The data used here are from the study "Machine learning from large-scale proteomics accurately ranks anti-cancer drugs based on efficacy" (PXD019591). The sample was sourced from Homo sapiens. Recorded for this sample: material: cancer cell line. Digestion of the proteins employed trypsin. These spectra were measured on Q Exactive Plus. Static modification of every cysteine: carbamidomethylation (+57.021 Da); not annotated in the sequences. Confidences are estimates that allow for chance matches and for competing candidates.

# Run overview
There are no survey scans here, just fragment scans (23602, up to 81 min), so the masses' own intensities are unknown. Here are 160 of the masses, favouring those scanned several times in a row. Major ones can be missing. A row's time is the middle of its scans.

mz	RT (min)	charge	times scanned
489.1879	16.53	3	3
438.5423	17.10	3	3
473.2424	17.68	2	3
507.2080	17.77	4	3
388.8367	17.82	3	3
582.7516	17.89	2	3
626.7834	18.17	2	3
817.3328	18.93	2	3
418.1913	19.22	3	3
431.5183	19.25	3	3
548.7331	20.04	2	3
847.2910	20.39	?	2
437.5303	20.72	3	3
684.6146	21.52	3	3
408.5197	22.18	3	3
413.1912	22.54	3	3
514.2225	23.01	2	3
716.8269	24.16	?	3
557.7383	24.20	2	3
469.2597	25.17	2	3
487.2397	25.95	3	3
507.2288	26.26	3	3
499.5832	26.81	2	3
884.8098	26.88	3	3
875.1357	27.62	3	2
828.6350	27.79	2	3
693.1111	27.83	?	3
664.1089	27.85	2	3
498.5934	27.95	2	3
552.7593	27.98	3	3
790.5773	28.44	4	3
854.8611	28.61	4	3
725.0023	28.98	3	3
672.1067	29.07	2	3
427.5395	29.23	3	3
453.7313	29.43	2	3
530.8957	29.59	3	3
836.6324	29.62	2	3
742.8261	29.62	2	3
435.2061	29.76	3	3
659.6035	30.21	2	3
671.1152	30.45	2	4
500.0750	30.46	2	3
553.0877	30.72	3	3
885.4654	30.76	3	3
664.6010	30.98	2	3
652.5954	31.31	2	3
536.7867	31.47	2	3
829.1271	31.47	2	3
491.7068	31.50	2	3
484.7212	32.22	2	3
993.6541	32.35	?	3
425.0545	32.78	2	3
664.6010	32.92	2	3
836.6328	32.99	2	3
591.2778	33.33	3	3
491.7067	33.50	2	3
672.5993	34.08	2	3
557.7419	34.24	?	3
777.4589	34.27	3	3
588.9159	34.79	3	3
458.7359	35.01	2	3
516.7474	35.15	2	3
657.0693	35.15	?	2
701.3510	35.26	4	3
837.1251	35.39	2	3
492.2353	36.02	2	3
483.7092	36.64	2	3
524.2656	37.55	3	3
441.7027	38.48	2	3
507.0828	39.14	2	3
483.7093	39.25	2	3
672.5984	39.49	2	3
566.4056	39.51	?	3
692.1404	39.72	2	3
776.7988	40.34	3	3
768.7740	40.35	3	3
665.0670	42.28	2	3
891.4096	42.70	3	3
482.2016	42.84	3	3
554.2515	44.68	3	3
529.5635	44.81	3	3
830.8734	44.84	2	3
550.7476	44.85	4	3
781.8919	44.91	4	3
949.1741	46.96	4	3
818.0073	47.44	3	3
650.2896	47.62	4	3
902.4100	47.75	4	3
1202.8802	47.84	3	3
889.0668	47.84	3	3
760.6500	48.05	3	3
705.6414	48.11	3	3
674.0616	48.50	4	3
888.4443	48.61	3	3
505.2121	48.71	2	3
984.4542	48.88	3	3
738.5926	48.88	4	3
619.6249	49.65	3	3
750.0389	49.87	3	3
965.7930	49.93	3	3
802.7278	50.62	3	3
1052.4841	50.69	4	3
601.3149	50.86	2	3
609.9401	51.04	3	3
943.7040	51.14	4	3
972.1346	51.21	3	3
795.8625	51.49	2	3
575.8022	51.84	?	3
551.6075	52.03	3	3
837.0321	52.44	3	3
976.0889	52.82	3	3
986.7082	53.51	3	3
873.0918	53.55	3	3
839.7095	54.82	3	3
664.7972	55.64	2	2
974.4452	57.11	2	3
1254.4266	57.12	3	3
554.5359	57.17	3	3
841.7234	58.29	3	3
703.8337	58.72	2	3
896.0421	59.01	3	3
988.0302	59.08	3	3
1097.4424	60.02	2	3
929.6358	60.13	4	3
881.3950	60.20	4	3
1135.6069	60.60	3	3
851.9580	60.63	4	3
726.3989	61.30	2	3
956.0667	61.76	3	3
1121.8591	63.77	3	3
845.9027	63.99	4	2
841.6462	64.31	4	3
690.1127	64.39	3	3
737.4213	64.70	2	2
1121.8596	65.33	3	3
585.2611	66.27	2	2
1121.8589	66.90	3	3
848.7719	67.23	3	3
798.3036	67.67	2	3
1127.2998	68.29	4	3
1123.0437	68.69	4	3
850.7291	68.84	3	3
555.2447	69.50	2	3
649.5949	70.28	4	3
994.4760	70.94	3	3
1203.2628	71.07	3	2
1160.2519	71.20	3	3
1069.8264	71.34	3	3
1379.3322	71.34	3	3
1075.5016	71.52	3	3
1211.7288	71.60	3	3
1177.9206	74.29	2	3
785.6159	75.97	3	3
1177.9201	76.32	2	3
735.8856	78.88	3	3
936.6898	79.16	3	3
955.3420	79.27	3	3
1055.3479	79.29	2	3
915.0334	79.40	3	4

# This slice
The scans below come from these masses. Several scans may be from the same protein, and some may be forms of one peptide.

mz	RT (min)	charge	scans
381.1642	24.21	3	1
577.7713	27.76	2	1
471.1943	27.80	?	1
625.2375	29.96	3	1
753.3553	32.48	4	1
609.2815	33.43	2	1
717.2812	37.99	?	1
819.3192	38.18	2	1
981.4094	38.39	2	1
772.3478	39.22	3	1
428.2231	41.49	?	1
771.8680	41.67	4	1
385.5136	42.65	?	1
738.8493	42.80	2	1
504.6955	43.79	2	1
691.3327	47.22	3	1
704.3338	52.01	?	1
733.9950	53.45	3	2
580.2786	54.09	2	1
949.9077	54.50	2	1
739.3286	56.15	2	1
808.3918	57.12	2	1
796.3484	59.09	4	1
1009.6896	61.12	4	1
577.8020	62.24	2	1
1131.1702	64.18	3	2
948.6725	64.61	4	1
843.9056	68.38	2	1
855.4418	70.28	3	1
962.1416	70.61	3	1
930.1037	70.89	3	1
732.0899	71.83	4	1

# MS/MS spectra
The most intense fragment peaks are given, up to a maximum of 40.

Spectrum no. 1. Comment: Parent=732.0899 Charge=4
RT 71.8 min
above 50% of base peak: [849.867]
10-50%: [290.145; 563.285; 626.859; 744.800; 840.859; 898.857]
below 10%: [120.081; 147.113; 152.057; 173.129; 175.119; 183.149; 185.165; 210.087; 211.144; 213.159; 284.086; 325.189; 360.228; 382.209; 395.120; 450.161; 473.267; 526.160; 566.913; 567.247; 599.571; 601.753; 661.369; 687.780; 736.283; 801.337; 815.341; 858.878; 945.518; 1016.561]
Candidate: VIFWSALAGAIPLNGDS(+79.97)EEEANRDDR (0.90)
From: Large subunit GTPase 1 homolog (LSG1, Q9H089)
Identified fragments: 175.119: y1, 290.145: y2, 567.247: y9(2+), 898.857: y15(2+), 599.571: y15(3+), 213.159: b2, 360.228: b3, 945.518: b9, 1016.561: b10, 601.753: y10-H3PO4(2+), 687.780: y12-H3PO4(2+), 744.800: y13-H3PO4(2+), 801.337: y14-H3PO4(2+), 849.867: y15-H3PO4(2+), 185.165: a2, 183.149: internal IP-CO, 211.144: internal IP, 325.189: internal PLN, 382.209: internal PLNG, 120.081: imm F

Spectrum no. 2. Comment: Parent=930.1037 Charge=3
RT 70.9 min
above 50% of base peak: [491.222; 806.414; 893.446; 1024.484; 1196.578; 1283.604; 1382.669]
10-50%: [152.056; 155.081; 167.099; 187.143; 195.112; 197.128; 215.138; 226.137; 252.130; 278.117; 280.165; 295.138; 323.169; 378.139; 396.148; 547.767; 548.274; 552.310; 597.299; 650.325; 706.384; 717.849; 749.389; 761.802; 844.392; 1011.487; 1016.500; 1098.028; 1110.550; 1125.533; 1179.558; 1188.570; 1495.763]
Candidate: LTT(+79.97)PTYGDLNHLVSATMSGVTTCLR (0.90); or LT(+79.97)TPTYGDLNHLVSATMSGVTTCLR (0.05)
From: Tubulin beta chain (TUBB, P07437) (or a close relative)
Identified fragments (top candidate): 650.325: y5, 749.389: y6, 806.414: y7, 893.446: y8, 1024.484: y9, 1125.533: y10, 1196.578: y11, 1283.604: y12, 1382.669: y13, 1495.763: y14, 1016.500: y19(2+), 1098.028: y20(2+), 215.138: b2, 396.148: b3, 1188.570: y22-NH3(2+), 197.128: b2-H2O, 378.139: b3-H2O, 187.143: a2

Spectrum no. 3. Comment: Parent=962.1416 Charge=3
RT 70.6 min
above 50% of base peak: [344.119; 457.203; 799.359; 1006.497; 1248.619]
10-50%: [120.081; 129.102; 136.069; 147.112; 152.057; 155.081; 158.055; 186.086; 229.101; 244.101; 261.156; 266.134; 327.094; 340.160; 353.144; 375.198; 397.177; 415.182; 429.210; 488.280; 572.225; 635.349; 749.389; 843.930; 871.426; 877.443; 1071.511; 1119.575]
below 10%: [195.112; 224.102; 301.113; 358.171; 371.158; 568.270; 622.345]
Candidate: (+43.01)-NADIDQVASLAGPGGQVEIEQNFLNNK (0.85)
From: Trimethylguanosine synthase (TGS1, Q96RS0)
Identified fragments: 147.112: y1, 261.156: y2, 375.198: y3, 488.280: y4, 635.349: y5, 749.389: y6, 877.443: y7, 1006.497: y8, 1119.575: y9, 1248.619: y10, 843.930: y15(2+), 158.055: b1, 344.119: b3, 457.203: b4, 572.225: b5, 799.359: b7, 129.102: y1-H2O, 358.171: y3-NH3, 327.094: b3-NH3, 429.210: a4, 155.081: internal GP, 186.086: internal GQ, 340.160: internal PGGQ, 415.182: internal ADID, 568.270: internal PGGQVE, 120.081: imm F

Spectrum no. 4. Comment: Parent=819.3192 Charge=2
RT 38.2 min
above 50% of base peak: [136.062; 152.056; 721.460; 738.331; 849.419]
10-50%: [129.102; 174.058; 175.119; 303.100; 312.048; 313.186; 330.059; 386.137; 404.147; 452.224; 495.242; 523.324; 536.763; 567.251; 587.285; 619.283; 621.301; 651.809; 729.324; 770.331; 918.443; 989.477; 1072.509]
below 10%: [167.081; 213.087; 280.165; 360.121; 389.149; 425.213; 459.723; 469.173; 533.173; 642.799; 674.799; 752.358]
Candidate: (+42.01)-METM(+15.99)AS(+79.97)PGKDNYR (0.99)
From: Importin subunit alpha-7 (KPNA6, O60684)
Identified fragments: 175.119: y1, 452.224: y3, 567.251: y4, 849.419: y7, 425.213: y7(2+), 174.058: b1, 303.100: b2, 404.147: b3, 918.443: y8-H3PO4, 459.723: y8-H3PO4(2+), 989.477: y9-H3PO4, 495.242: y9-H3PO4(2+), 619.283: y11-H3PO4(2+), 386.137: b3-H2O, 533.173: b4-H2O, 770.331: parent-H3PO4(2+)

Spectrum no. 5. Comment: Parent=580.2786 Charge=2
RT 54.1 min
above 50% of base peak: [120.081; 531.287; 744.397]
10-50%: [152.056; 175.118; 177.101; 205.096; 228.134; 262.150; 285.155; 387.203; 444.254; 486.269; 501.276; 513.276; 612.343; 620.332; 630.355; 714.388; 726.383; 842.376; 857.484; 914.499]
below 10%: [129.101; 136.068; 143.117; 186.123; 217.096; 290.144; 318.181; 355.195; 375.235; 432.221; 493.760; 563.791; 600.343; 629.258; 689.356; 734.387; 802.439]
Candidate: FGLNVSS(+79.97)ISR (0.85); or FGLNVS(+79.97)SISR (0.10)
From: SAP domain-containing ribonucleoprotein (SARNP, P82979)
Identified fragments (top candidate): 175.118: y1, 262.150: y2, 375.235: y3, 629.258: y5, 842.376: y7, 205.096: b2, 318.181: b3, 432.221: b4, 531.287: b5, 444.254: y4-H3PO4, 630.355: y6-H3PO4, 744.397: y7-H3PO4, 857.484: y8-H3PO4, 914.499: y9-H3PO4, 513.276: b5-H2O, 177.101: a2, 228.134: internal LN, 285.155: internal GLN, 120.081: imm F

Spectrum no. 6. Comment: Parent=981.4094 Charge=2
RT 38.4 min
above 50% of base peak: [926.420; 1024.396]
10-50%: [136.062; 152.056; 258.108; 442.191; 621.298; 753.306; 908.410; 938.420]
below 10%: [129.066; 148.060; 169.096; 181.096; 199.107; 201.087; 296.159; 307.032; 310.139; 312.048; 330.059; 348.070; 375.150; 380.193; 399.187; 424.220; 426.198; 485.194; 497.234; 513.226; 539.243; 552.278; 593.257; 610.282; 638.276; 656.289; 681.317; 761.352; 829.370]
Candidate: AGEAPTENPAPPTQQS(+79.97)SAE (0.45); or AGEAPTENPAPPTQQSS(+79.97)AE (0.35)
From: Y-box-binding protein 3 (YBX3, P16989)
Identified fragments (top candidate): 148.060: y1, 1024.396: y9, 129.066: b2, 258.108: b3, 426.198: b5, 656.289: b7, 938.420: b10, 201.087: y2-H2O, 375.150: y4-H3PO4, 829.370: y8-H3PO4, 926.420: y9-H3PO4, 638.276: b7-H2O, 753.306: b8-NH3, 169.096: internal AP, 181.096: internal PT-H2O, 199.107: internal PT, 296.159: internal PPT, 380.193: internal NPAP, 399.187: internal EAPT, 424.220: internal PPTQ, 442.191: internal PTEN, 539.243: internal PTENP, 552.278: internal PPTQQ, 610.282: internal PTENPA

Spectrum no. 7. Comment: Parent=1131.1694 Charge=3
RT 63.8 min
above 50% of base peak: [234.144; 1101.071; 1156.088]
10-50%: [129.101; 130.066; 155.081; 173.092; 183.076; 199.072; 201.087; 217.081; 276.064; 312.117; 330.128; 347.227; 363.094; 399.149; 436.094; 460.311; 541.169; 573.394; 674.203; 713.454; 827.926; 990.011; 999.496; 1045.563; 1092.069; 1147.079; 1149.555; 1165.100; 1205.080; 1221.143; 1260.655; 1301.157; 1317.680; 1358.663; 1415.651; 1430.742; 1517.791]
Candidate: EAESCDCLQGFQLTHSLGGGTGSGMGT(+79.97)LLISK (0.55); or EAESCDCLQGFQLTHSLGGGTGSGMGT(+79.97)LLLSK (0.30); or EAESCDCLQGFQLTHSLGGGTGS(+79.97)GMGTLLISK (0.15)
From: Tubulin beta chain (TUBB, P07437) (or a close relative)
Identified fragments (top candidate): 234.144: y2, 347.227: y3, 460.311: y4, 573.394: y5, 999.496: y9, 1415.651: y15, 201.087: b2, 330.128: b3, 129.101: y1-H2O, 713.454: y7-H3PO4, 1045.563: y11-H3PO4, 1260.655: y14-H3PO4, 1317.680: y15-H3PO4, 1517.791: y17-H3PO4, 827.926: y18-H3PO4(2+), 1101.071: y23-H3PO4(2+), 1165.100: y24-H3PO4(2+), 1205.080: y24-H2O(2+), 183.076: b2-H2O, 312.117: b3-H2O, 399.149: b4-H2O, 674.203: b6-H2O, 173.092: a2, 199.072: internal ES-H2O, 217.081: internal ES, 276.064: internal CD, 363.094: internal SCD, 436.094: internal CDC

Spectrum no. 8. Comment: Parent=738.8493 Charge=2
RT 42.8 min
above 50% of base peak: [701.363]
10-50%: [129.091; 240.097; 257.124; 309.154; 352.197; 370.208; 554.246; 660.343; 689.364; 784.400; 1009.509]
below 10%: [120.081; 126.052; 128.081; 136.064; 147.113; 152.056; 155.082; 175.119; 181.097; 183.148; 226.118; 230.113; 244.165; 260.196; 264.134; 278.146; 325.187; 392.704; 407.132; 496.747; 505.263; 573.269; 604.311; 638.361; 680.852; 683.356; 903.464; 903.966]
Candidate: QQLPQT(+79.97)PPSCLK (0.99)
From: pre-rRNA 2'-O-ribose RNA methyltransferase FTSJ3 (FTSJ3, Q8IY81)
Identified fragments: 147.113: y1, 260.196: y2, 604.311: y5, 701.363: y6, 554.246: y9(2+), 257.124: b2, 370.208: b3, 683.356: y6-H2O, 784.400: y7-H3PO4, 392.704: y7-H3PO4(2+), 1009.509: y9-H3PO4, 505.263: y9-H3PO4(2+), 240.097: b2-NH3, 352.197: b3-H2O, 226.118: internal PQ, 407.132: internal PQT(+79.97)

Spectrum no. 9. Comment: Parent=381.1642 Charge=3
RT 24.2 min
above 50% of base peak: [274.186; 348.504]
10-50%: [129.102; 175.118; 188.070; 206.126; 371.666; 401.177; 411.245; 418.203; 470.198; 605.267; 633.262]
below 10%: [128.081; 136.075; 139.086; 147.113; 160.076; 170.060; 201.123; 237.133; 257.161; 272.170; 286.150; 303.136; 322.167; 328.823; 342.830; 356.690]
Candidate: REDS(+79.97)YHVR (0.99)
From: Dual specificity protein kinase CLK2 (CLK2, P49760)
Identified fragments: 175.118: y1, 274.186: y2, 411.245: y3, 206.126: y3(2+), 286.150: b2, 401.177: b3, 257.161: y2-NH3, 322.167: y5-H3PO4(2+), 470.198: b4-H3PO4, 633.262: b5-H3PO4, 348.504: parent-H3PO4(3+), 237.133: internal HV, 136.075: imm Y

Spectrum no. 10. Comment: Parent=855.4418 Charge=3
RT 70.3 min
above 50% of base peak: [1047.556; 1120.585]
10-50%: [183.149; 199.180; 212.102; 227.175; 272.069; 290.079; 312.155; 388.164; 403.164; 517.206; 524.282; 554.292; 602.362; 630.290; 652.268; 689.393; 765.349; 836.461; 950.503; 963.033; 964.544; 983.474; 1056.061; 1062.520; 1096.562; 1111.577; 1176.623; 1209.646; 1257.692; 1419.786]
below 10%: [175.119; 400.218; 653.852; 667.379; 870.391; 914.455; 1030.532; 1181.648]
Candidate: LLEGEESRIS(+79.97)LPLPNFSSLNLR (0.90); or LLEGEES(+79.97)RISLPLPNFSSLNLR (0.05)
From: Vimentin (VIM, P08670)
Identified fragments (top candidate): 175.119: y1, 602.362: y5, 689.393: y6, 836.461: y7, 950.503: y8, 1047.556: y9, 524.282: y9(2+), 1257.692: y11, 227.175: b2, 914.455: b8, 1030.532: y9-NH3, 963.033: y17-H3PO4(2+), 1056.061: y19-H3PO4(2+), 1120.585: y20-H3PO4(2+), 1096.562: b10-H3PO4, 1209.646: b11-H3PO4, 653.852: b12-H3PO4(2+), 1419.786: b13-H3PO4, 199.180: a2, 212.102: internal PN

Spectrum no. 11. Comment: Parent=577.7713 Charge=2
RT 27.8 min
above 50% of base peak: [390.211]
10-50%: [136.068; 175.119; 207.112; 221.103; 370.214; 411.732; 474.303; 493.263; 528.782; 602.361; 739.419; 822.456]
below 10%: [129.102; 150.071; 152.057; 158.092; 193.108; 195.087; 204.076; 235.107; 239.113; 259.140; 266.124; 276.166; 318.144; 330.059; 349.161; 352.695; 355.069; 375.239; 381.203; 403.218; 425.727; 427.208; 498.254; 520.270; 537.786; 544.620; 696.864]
Candidate: AYT(+79.97)HQVVTR (0.99)
From: Cyclin-dependent kinase 7 (CDK7, P50613)
Identified fragments: 175.119: y1, 276.166: y2, 375.239: y3, 474.303: y4, 602.361: y5, 739.419: y6, 370.214: y6(2+), 235.107: b2, 158.092: y1-NH3, 259.140: y2-NH3, 822.456: y7-H3PO4, 411.732: y7-H3PO4(2+), 493.263: y8-H3PO4(2+), 318.144: b3-H3PO4, 207.112: a2, 528.782: parent-H3PO4(2+), 266.124: internal HQ

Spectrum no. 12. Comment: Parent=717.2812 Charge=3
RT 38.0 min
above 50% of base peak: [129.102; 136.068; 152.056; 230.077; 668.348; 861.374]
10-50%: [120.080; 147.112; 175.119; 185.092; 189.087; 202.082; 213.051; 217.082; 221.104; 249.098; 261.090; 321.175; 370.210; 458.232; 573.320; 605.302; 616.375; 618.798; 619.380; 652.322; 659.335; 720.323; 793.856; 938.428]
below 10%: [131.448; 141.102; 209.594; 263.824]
Candidate: DNTPS(+79.97)GKSDDDFADFHSSK (0.60); or DNTPSGKS(+79.97)DDDFADFHSSK (0.15); or DNT(+79.97)PSGKSDDDFADFHSSK (0.10)
From: Synergin gamma (SYNRG, Q9UMZ2)
Identified fragments (top candidate): 147.112: y1, 321.175: y3, 458.232: y4, 605.302: y5, 720.323: y6, 938.428: y8, 230.077: b2, 129.102: y1-H2O, 221.104: y4-NH3(2+), 861.374: y16-H3PO4(2+), 213.051: b2-NH3, 202.082: a2, 120.080: imm F

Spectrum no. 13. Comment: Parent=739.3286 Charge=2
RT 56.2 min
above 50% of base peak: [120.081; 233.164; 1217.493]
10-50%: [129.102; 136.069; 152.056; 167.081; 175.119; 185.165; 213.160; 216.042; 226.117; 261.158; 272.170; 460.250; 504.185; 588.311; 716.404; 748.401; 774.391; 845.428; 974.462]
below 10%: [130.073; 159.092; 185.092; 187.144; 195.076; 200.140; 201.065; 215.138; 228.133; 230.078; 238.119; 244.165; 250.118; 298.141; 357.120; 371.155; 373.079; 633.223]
Candidate: FIY(+79.97)EAWQGVER (0.99)
From: Mapk-regulated corepressor-interacting protein 1 (MCRIP1, C9JLW8)
Identified fragments: 175.119: y1, 460.250: y4, 588.311: y5, 774.391: y6, 845.428: y7, 974.462: y8, 1217.493: y9, 261.158: b2, 504.185: b3, 633.223: b4, 233.164: a2, 357.120: internal IY(+79.97), 373.079: internal Y(+79.97)E, 120.081: imm F, 159.092: imm W, 216.042: imm Y(ph)

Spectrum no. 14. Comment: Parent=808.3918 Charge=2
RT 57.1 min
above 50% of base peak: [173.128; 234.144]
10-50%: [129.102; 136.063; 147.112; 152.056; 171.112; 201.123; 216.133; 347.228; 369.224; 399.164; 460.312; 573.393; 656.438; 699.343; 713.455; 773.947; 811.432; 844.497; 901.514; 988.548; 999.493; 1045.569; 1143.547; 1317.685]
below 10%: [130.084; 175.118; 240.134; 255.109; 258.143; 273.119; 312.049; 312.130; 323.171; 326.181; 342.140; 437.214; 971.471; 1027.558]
Candidate: SLGGGTGSGMGT(+79.97)LLISK (0.75); or SLGGGTGSGMGT(+79.97)LLLSK (0.20)
From: Tubulin beta chain (TUBB, P07437) (or a close relative)
Identified fragments (top candidate): 147.112: y1, 234.144: y2, 347.228: y3, 460.312: y4, 573.393: y5, 811.432: y7, 999.493: y9, 1143.547: y11, 201.123: b2, 258.143: b3, 129.102: y1-H2O, 130.084: y1-NH3, 216.133: y2-H2O, 656.438: y6-H3PO4, 713.455: y7-H3PO4, 844.497: y8-H3PO4, 901.514: y9-H3PO4, 988.548: y10-H3PO4, 1045.569: y11-H3PO4, 1317.685: y15-H3PO4, 240.134: b3-H2O, 173.128: a2, 171.112: internal LG, 273.119: internal GGGT

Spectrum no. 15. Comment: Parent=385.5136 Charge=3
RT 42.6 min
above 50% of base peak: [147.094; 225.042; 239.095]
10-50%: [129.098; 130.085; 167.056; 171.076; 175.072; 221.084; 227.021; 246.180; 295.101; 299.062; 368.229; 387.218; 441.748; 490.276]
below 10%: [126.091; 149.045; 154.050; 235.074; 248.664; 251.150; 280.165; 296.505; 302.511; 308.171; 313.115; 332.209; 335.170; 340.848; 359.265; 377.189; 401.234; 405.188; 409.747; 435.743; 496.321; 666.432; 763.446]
Candidate: SSM(+15.99)S(+79.97)GLHLVK (0.99)
From: Acetyl-CoA carboxylase 1 (ACACA, Q13085)
Identified fragments: 246.180: y2, 359.265: y3, 496.321: y4, 248.664: y4(2+), 666.432: y6, 175.072: b2, 130.085: y1-NH3, 368.229: y7-H3PO4(2+), 441.748: y8-H3PO4(2+), 308.171: internal GLH

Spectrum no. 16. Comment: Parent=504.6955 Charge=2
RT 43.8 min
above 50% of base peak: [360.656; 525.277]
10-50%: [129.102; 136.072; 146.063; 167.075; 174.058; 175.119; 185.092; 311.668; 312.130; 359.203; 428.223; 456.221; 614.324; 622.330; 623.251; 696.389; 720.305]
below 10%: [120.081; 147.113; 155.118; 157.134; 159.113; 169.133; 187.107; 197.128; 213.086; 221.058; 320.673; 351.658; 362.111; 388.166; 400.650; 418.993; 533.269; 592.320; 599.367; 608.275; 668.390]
Candidate: (+42.01)-MDPPS(+79.97)PSR (0.98)
From: RAS protein activator like-3 (RASAL3, Q86YV0)
Identified fragments: 175.119: y1, 359.203: y3, 623.251: y5, 312.130: y5(2+), 720.305: y6, 360.656: y6(2+), 174.058: b1, 428.223: y4-H3PO4, 525.277: y5-H3PO4, 622.330: y6-H3PO4, 311.668: y6-H3PO4(2+), 146.063: a1, 185.092: internal PS, 213.086: internal DP, 362.111: internal PPS(+79.97)

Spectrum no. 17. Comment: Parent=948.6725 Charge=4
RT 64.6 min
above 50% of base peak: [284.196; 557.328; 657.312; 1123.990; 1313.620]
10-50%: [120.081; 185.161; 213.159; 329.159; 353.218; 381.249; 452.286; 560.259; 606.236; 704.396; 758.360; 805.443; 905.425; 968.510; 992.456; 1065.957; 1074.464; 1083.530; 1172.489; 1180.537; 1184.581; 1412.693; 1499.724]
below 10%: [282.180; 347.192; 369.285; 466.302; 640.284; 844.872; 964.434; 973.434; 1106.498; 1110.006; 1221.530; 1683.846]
Candidate: MSFS(+79.97)SNLNHYGMTHVASVSDVLLDNSFTPPCQR (0.30); or MS(+79.97)FSSNLNHYGMTHVASVSDVLLDNSFTPPCQR (0.25); or MSFSS(+79.97)NLNHYGMTHVASVSDVLLDNSFTPPCQR (0.20); or MSFSSNLNHYGMT(+79.97)HVASVSDVLLDNSFTPPCQR (0.10)
From: Acetyl-CoA carboxylase 1 (ACACA, Q13085), if the peptide is right
Identified fragments (top candidate): 560.259: y4, 657.312: y5, 329.159: y5(2+), 758.360: y6, 905.425: y7, 992.456: y8, 1106.498: y9, 1221.530: y10, 640.284: y5-NH3, 844.872: b15-H3PO4(2+), 973.434: b18-H3PO4(2+), 1074.464: b20-H3PO4(2+), 1123.990: b21-H3PO4(2+), 1180.537: b22-H3PO4(2+), 213.159: internal VL, 120.081: imm F

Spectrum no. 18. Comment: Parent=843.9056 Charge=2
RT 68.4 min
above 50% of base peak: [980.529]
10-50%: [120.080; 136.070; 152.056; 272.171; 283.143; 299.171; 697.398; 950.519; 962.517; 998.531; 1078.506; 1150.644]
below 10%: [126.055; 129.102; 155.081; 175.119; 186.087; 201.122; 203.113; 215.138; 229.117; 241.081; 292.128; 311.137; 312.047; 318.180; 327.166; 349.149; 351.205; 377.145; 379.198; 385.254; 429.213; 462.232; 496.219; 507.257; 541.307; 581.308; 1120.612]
Candidate: FYQGLPWGVS(+79.97)SLPR (0.55); or FYQGLPWGVSS(+79.97)LPR (0.45)
From: APC membrane recruitment protein 1 (AMER1, Q5JTC6)
Identified fragments (top candidate): 175.119: y1, 272.171: y2, 385.254: y3, 1078.506: y9, 311.137: b2, 496.219: b4, 541.307: y5-H3PO4, 697.398: y7-H3PO4, 980.529: y9-H3PO4, 1150.644: y11-H3PO4, 283.143: a2, 186.087: internal QG, 201.122: internal SL, 292.128: internal YQ, 299.171: internal QGL, 349.149: internal YQG, 462.232: internal YQGL, 120.080: imm F

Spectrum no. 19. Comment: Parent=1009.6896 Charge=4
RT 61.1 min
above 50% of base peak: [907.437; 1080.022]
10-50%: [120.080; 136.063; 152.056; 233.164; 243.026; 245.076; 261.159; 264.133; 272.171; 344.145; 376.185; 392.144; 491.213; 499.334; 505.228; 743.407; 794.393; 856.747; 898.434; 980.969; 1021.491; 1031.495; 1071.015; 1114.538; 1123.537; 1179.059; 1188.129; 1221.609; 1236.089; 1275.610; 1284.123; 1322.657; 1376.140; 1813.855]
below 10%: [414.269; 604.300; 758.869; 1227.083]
Candidate: IFDEVMGCFSDS(+79.97)PPQSPTFPEAGHTSLYDEDKVPR (0.45); or IFDEVMGCFSDSPPQS(+79.97)PTFPEAGHTSLYDEDKVPR (0.40); or IFDEVMGCFS(+79.97)DSPPQSPTFPEAGHTSLYDEDKVPR (0.10)
From: Acetyl-CoA carboxylase 1 (ACACA, Q13085)
Identified fragments (top candidate): 272.171: y2, 499.334: y4, 743.407: y6, 1021.491: y8, 1221.609: y10, 1322.657: y11, 758.869: y13(2+), 794.393: y14(2+), 1813.855: y16, 907.437: y16(2+), 980.969: y17(2+), 1031.495: y18(2+), 1080.022: y19(2+), 1123.537: y20(2+), 1236.089: y22(2+), 856.747: y23(3+), 261.159: b2, 376.185: b3, 505.228: b4, 604.300: b5, 898.434: y16-H2O(2+), 1071.015: y19-H2O(2+), 1114.538: y20-H2O(2+), 1179.059: y21-NH3(2+), 1227.083: y22-H2O(2+), 1275.610: y23-H2O(2+), 233.164: a2, 245.076: internal DE, 344.145: internal DEV, 392.144: internal FDE, 491.213: internal FDEV, 120.080: imm F

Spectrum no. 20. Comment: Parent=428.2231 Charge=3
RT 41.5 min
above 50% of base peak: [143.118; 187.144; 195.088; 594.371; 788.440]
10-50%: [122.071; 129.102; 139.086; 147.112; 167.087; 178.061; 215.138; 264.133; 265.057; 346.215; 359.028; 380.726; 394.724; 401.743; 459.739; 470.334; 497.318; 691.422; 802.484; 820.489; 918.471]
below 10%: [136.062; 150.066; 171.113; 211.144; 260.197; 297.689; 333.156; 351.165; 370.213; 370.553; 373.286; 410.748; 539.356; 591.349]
Candidate: GLGHPPSS(+79.97)PLLK (0.80); or GLGHPPS(+79.97)SPLLK (0.15)
From: Protein Wiz (WIZ, O95785)
Identified fragments (top candidate): 147.112: y1, 260.197: y2, 187.144: y3(2+), 470.334: y4, 918.471: y8, 459.739: y8(2+), 171.113: b2, 129.102: y1-H2O, 539.356: y5-H3PO4, 820.489: y8-H3PO4, 410.748: y8-H3PO4(2+), 143.118: a2

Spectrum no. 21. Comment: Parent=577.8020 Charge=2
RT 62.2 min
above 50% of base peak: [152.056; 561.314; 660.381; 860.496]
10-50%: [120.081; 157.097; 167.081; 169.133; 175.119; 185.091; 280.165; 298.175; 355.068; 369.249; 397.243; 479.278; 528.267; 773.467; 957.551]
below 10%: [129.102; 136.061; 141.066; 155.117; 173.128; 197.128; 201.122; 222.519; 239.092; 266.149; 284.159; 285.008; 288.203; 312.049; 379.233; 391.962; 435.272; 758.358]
Candidate: VPSLVGS(+79.97)FIR (0.99)
From: Glutathione S-transferase omega-1 (GSTO1, P78417)
Identified fragments: 175.119: y1, 288.203: y2, 435.272: y3, 758.358: y6, 528.267: y9(2+), 197.128: b2, 284.159: b3, 397.243: b4, 561.314: y5-H3PO4, 660.381: y6-H3PO4, 773.467: y7-H3PO4, 860.496: y8-H3PO4, 957.551: y9-H3PO4, 479.278: y9-H3PO4(2+), 266.149: b3-H2O, 379.233: b4-H2O, 169.133: a2, 369.249: a4, 129.102: internal VG-CO, 157.097: internal VG, 167.081: internal PS-H2O, 173.128: internal SL-CO, 185.091: internal PS, 201.122: internal SL, 280.165: internal PSL-H2O, 298.175: internal PSL, 120.081: imm F

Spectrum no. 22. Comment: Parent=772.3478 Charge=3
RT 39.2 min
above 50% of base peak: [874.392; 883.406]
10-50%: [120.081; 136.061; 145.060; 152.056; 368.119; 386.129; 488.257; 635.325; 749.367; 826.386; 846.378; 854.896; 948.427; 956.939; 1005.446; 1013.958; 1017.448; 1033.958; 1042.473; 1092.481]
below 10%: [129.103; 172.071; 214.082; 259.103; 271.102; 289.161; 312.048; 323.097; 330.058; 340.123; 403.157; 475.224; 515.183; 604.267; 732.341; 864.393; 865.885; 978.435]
Candidate: unidentified

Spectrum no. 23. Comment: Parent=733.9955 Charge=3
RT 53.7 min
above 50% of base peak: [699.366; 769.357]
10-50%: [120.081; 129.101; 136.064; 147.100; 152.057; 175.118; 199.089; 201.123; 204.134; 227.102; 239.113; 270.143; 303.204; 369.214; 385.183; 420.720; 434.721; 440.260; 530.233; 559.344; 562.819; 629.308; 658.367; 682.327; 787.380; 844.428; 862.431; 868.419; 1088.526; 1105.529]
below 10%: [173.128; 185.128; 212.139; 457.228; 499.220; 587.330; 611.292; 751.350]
Candidate: HTFSGVAS(+79.97)VESSSGEAFHVGK (0.80); or HTFSGVASVESSS(+79.97)GEAFHVGK (0.10)
From: Alpha-2-HS-glycoprotein (AHSG, P12763, Bos taurus), a common contaminant
Identified fragments (top candidate): 204.134: y2, 303.204: y3, 440.260: y4, 587.330: y5, 658.367: y6, 844.428: y8, 1105.529: y11, 239.113: b2, 530.233: b5, 629.308: b6, 129.101: y1-H2O, 457.228: y9-H2O(2+), 611.292: b6-H2O, 682.327: b7-H2O, 769.357: b8-H3PO4, 385.183: b8-H3PO4(2+), 868.419: b9-H3PO4, 434.721: b9-H3PO4(2+), 120.081: imm F

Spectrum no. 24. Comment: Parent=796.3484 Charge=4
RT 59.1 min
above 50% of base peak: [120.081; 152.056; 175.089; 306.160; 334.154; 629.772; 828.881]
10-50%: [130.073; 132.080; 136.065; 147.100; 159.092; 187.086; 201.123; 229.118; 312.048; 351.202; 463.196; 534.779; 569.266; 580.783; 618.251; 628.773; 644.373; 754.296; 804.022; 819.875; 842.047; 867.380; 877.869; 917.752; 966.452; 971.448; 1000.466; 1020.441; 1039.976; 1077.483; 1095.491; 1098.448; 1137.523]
Candidate: FWEVISDEHGIDPTGTYHGDS(+79.97)DLQLDR (0.90)
From: Tubulin beta chain (TUBB, P07437)
Identified fragments: 644.373: y5, 1098.448: y9, 618.251: y10(2+), 877.869: y15(2+), 1020.441: y18(2+), 334.154: b2, 463.196: b3, 1000.466: y9-H3PO4, 1137.523: y10-H3PO4, 569.266: y10-H3PO4(2+), 828.881: y15-H3PO4(2+), 971.448: y18-H3PO4(2+), 1039.976: y19-H3PO4(2+), 306.160: a2, 201.123: internal IS, 229.118: internal EV, 120.081: imm F, 159.092: imm W

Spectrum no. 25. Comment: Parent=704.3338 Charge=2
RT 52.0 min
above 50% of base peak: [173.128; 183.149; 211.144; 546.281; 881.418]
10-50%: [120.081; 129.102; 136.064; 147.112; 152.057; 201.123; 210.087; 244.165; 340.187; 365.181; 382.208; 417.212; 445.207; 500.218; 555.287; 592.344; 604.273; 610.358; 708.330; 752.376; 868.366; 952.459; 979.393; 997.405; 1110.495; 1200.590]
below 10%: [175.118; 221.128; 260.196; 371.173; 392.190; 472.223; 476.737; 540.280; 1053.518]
Candidate: SIPLECPLSS(+79.97)PK (0.80); or SIPLECPLS(+79.97)SPK (0.20)
From: A-kinase anchor protein 1, mitochondrial (AKAP1, Q92667)
Identified fragments (top candidate): 147.112: y1, 244.165: y2, 708.330: y6, 868.366: y7, 997.405: y8, 1110.495: y9, 604.273: y10(2+), 201.123: b2, 129.102: y1-H2O, 610.358: y6-H3PO4, 979.393: y8-H2O, 555.287: y10-H3PO4(2+), 173.128: a2, 340.187: internal PLE, 371.173: internal CPL, 500.218: internal PLEC

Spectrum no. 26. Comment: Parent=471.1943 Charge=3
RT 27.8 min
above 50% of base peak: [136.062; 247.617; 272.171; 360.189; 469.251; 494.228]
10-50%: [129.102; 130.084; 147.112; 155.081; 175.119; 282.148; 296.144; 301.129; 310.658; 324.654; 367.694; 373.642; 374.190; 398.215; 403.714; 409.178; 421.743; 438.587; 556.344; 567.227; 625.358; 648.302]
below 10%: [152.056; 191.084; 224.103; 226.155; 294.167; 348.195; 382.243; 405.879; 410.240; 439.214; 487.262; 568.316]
Candidate: HRMS(+79.97)PGVAGS(+79.97)PR (0.99)
From: Nuclear receptor coactivator 2 (NCOA2, Q15596)
Identified fragments: 175.119: y1, 272.171: y2, 567.227: y5, 294.167: b2, 373.642: b6(2+), 398.215: y4-H3PO4, 469.251: y5-H3PO4, 568.316: y6-H3PO4, 494.228: b4-H3PO4, 247.617: b4-H3PO4(2+), 296.144: b5-H3PO4(2+), 648.302: b6-H3PO4, 324.654: b6-H3PO4(2+), 374.190: b7-H3PO4(2+), 155.081: internal PG

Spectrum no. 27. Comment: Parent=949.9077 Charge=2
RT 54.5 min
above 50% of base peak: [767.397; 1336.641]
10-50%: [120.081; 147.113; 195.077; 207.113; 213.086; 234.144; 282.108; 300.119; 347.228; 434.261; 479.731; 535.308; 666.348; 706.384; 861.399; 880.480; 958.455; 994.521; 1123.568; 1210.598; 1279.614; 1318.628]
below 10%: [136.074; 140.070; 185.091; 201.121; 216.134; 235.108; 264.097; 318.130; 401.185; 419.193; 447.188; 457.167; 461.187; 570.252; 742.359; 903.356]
Candidate: ETSFGS(+79.97)SENITMTSLSK (0.98)
From: Synergin gamma (SYNRG, Q9UMZ2)
Identified fragments: 147.113: y1, 234.144: y2, 347.228: y3, 434.261: y4, 535.308: y5, 666.348: y6, 767.397: y7, 880.480: y8, 994.521: y9, 1123.568: y10, 1210.598: y11, 318.130: b3, 216.134: y2-H2O, 1279.614: y12-H3PO4, 1336.641: y13-H3PO4, 742.359: y14-H3PO4(2+), 213.086: b2-H2O, 300.119: b3-H2O, 447.188: b4-H2O, 201.121: internal SL, 207.113: internal SF-CO, 235.108: internal SF, 120.081: imm F

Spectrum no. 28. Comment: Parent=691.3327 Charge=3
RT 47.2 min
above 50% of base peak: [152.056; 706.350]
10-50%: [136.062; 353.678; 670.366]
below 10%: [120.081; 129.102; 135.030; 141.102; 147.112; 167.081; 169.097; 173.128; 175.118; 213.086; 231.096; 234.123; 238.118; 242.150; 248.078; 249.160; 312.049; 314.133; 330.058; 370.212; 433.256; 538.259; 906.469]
Candidate: YIRPAS(+79.97)PATETVPAFSER (0.85)
From: Staphylococcal nuclease domain-containing protein 1 (SND1, Q7KZF4)
Identified fragments: 175.118: y1, 538.259: y4, 706.350: y6, 353.678: y6(2+), 906.469: y8, 433.256: b3, 670.366: b6-H3PO4, 249.160: a2, 141.102: internal PA-CO, 169.097: internal PA, 213.086: internal TE-H2O, 231.096: internal TE, 120.081: imm F

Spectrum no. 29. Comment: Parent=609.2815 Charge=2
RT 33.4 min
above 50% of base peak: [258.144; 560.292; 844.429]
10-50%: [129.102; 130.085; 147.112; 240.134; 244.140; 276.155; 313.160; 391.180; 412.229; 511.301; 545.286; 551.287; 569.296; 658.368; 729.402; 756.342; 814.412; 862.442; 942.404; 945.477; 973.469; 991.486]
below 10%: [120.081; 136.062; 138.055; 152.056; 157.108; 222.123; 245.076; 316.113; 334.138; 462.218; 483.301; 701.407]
Candidate: RSS(+79.97)VVFADEK (0.95)
From: Dedicator of cytokinesis protein 2 (DOCK2, Q92608)
Identified fragments: 147.112: y1, 276.155: y2, 391.180: y3, 462.218: y4, 244.140: b2, 756.342: b6, 942.404: b8, 129.102: y1-H2O, 130.085: y1-NH3, 258.144: y2-H2O, 313.160: b3-H3PO4, 412.229: b4-H3PO4, 511.301: b5-H3PO4, 658.368: b6-H3PO4, 729.402: b7-H3PO4, 844.429: b8-H3PO4, 973.469: b9-H3PO4, 560.292: parent-H3PO4(2+), 245.076: internal DE, 316.113: internal ADE, 334.138: internal FAD, 120.081: imm F

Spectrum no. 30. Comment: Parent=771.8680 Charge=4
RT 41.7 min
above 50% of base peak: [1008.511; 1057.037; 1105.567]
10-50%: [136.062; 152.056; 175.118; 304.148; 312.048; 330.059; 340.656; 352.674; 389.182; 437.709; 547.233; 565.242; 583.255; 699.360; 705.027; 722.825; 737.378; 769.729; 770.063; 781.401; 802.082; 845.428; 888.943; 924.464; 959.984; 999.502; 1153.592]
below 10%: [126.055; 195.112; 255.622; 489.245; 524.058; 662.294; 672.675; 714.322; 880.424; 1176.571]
Candidate: ST(+79.97)PPSMPPPPPAASQGATRPPSFTPHTHR (0.55); or S(+79.97)TPPSMPPPPPAASQGATRPPSFTPHTHR (0.15); or STPPS(+79.97)MPPPPPAASQGATRPPSFTPHTHR (0.15)
From: Protein CBFA2T3 (CBFA2T3, O75081)
Identified fragments (top candidate): 175.118: y1, 781.401: y14(2+), 845.428: y15(2+), 888.943: y16(2+), 924.464: y17(2+), 959.984: y18(2+), 1008.511: y19(2+), 672.675: y19(3+), 1057.037: y20(2+), 705.027: y20(3+), 1105.567: y21(2+), 737.378: y21(3+), 769.729: y22(3+), 802.082: y23(3+), 999.502: y19-H2O(2+), 583.255: b6-H3PO4, 195.112: internal PP, 770.063: y22(3+) isotope

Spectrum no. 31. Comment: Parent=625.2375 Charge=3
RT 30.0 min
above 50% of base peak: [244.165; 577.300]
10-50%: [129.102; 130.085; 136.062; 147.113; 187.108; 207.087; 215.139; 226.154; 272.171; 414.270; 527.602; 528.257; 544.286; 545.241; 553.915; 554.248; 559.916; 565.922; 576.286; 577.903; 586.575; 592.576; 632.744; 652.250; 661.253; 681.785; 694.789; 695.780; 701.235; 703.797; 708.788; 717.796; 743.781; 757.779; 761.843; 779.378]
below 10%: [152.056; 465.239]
Candidate: HS(+79.97)ENETS(+79.97)DREDGLPK (0.55); or HS(+79.97)ENET(+79.97)SDREDGLPK (0.25); or HSENET(+79.97)S(+79.97)DREDGLPK (0.05)
From: Protein IWS1 homolog (IWS1, Q96ST2)
Identified fragments (top candidate): 147.113: y1, 244.165: y2, 414.270: y4, 465.239: y8(2+), 129.102: y1-H2O, 130.085: y1-NH3, 226.154: y2-H2O, 207.087: b2-H3PO4, 592.576: parent-H3PO4(3+)

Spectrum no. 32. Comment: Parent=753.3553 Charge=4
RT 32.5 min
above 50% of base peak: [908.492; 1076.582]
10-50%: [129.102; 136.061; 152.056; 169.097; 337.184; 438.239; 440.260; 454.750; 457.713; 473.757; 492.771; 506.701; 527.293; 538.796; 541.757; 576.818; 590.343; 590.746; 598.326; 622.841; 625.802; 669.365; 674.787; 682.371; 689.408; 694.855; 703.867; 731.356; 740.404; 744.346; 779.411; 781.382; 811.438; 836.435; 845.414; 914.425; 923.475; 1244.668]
Candidate: PRPAPAVGEAEDKENQQATSGPNQPS(+79.97)VR (0.65)
From: Y-box-binding protein 3 (YBX3, P16989), if the peptide is right
Identified fragments: 590.343: b6, 689.408: b7, 438.239: b9(2+), 473.757: b10(2+), 781.382: b15(2+), 845.414: b16(2+), 440.260: y4-H3PO4, 682.371: y6-H3PO4, 779.411: y7-H3PO4, 836.435: y8-H3PO4, 923.475: y9-H3PO4, 337.184: internal PAPA

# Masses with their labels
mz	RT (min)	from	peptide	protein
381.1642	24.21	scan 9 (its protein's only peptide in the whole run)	REDS(+79.97)YHVR	CLK2 (rests on one peptide)
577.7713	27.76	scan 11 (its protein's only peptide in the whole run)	AYT(+79.97)HQVVTR	CDK7 (rests on one peptide)
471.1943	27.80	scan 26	HRMS(+79.97)PGVAGS(+79.97)PR	NCOA2
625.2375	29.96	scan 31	HS(+79.97)ENETS(+79.97)DREDGLPK (site uncertain)	IWS1
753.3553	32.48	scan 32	PRPAPAVGEAEDKENQQATSGPNQPS(+79.97)VR (uncertain)	YBX3, if the peptide is right
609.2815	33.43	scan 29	RSS(+79.97)VVFADEK	DOCK2
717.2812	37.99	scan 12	DNTPS(+79.97)GKSDDDFADFHSSK (site uncertain)	SYNRG
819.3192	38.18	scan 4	(+42.01)-METM(+15.99)AS(+79.97)PGKDNYR	KPNA6
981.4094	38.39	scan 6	AGEAPTENPAPPTQQS(+79.97)SAE (site uncertain)	YBX3
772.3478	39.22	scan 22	unknown	-
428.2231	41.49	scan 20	GLGHPPSS(+79.97)PLLK (site uncertain)	WIZ
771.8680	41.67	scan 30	ST(+79.97)PPSMPPPPPAASQGATRPPSFTPHTHR (site uncertain)	CBFA2T3
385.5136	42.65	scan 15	SSM(+15.99)S(+79.97)GLHLVK	ACACA
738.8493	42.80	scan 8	QQLPQT(+79.97)PPSCLK	FTSJ3
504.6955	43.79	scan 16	(+42.01)-MDPPS(+79.97)PSR	RASAL3
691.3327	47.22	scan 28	YIRPAS(+79.97)PATETVPAFSER	SND1
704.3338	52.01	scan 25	SIPLECPLSS(+79.97)PK (site uncertain)	AKAP1
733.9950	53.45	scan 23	HTFSGVAS(+79.97)VESSSGEAFHVGK (site uncertain)	AHSG of Bos taurus, a contaminant
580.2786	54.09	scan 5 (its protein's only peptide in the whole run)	FGLNVSS(+79.97)ISR (site uncertain)	SARNP (rests on one peptide)
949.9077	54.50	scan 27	ETSFGS(+79.97)SENITMTSLSK	SYNRG
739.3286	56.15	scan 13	FIY(+79.97)EAWQGVER	MCRIP1
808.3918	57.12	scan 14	SLGGGTGSGMGT(+79.97)LLISK (I or L uncertain)	TUBB (or a close relative)
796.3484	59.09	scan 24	FWEVISDEHGIDPTGTYHGDS(+79.97)DLQLDR	TUBB
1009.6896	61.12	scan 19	IFDEVMGCFSDS(+79.97)PPQSPTFPEAGHTSLYDEDKVPR (site uncertain)	ACACA
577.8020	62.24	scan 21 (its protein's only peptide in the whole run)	VPSLVGS(+79.97)FIR	GSTO1 (rests on one peptide)
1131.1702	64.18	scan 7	EAESCDCLQGFQLTHSLGGGTGSGMGT(+79.97)LLISK (site uncertain)	TUBB (or a close relative)
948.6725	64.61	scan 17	MSFS(+79.97)SNLNHYGMTHVASVSDVLLDNSFTPPCQR (only a guess)	ACACA, if the peptide is right
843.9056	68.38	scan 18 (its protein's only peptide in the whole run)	FYQGLPWGVS(+79.97)SLPR (site uncertain)	AMER1 (rests on one peptide)
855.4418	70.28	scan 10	LLEGEESRIS(+79.97)LPLPNFSSLNLR (site uncertain)	VIM
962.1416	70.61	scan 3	(+43.01)-NADIDQVASLAGPGGQVEIEQNFLNNK	TGS1
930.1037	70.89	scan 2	LTT(+79.97)PTYGDLNHLVSATMSGVTTCLR (site uncertain)	TUBB (or a close relative)
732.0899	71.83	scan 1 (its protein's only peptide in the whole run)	VIFWSALAGAIPLNGDS(+79.97)EEEANRDDR	LSG1 (rests on one peptide)

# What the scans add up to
- Scans 2, 7, 14 and 24: 4 peptides of Tubulin beta chain (TUBB, P07437). These scans cover residues 20-46, 123-154 and 217-241 of its 444 residues. 3 of the peptides could also come from a close relative.
- Scans 12 and 27: 2 peptides of Synergin gamma (SYNRG, Q9UMZ2). These scans cover residues 765-783 and 930-946 of its 1314 residues.
- Scans 15 and 19: 2 peptides of Acetyl-CoA carboxylase 1 (ACACA, Q13085). These scans cover residues 77-86 and 1248-1282 of its 2346 residues. Scan 17 may belong here too.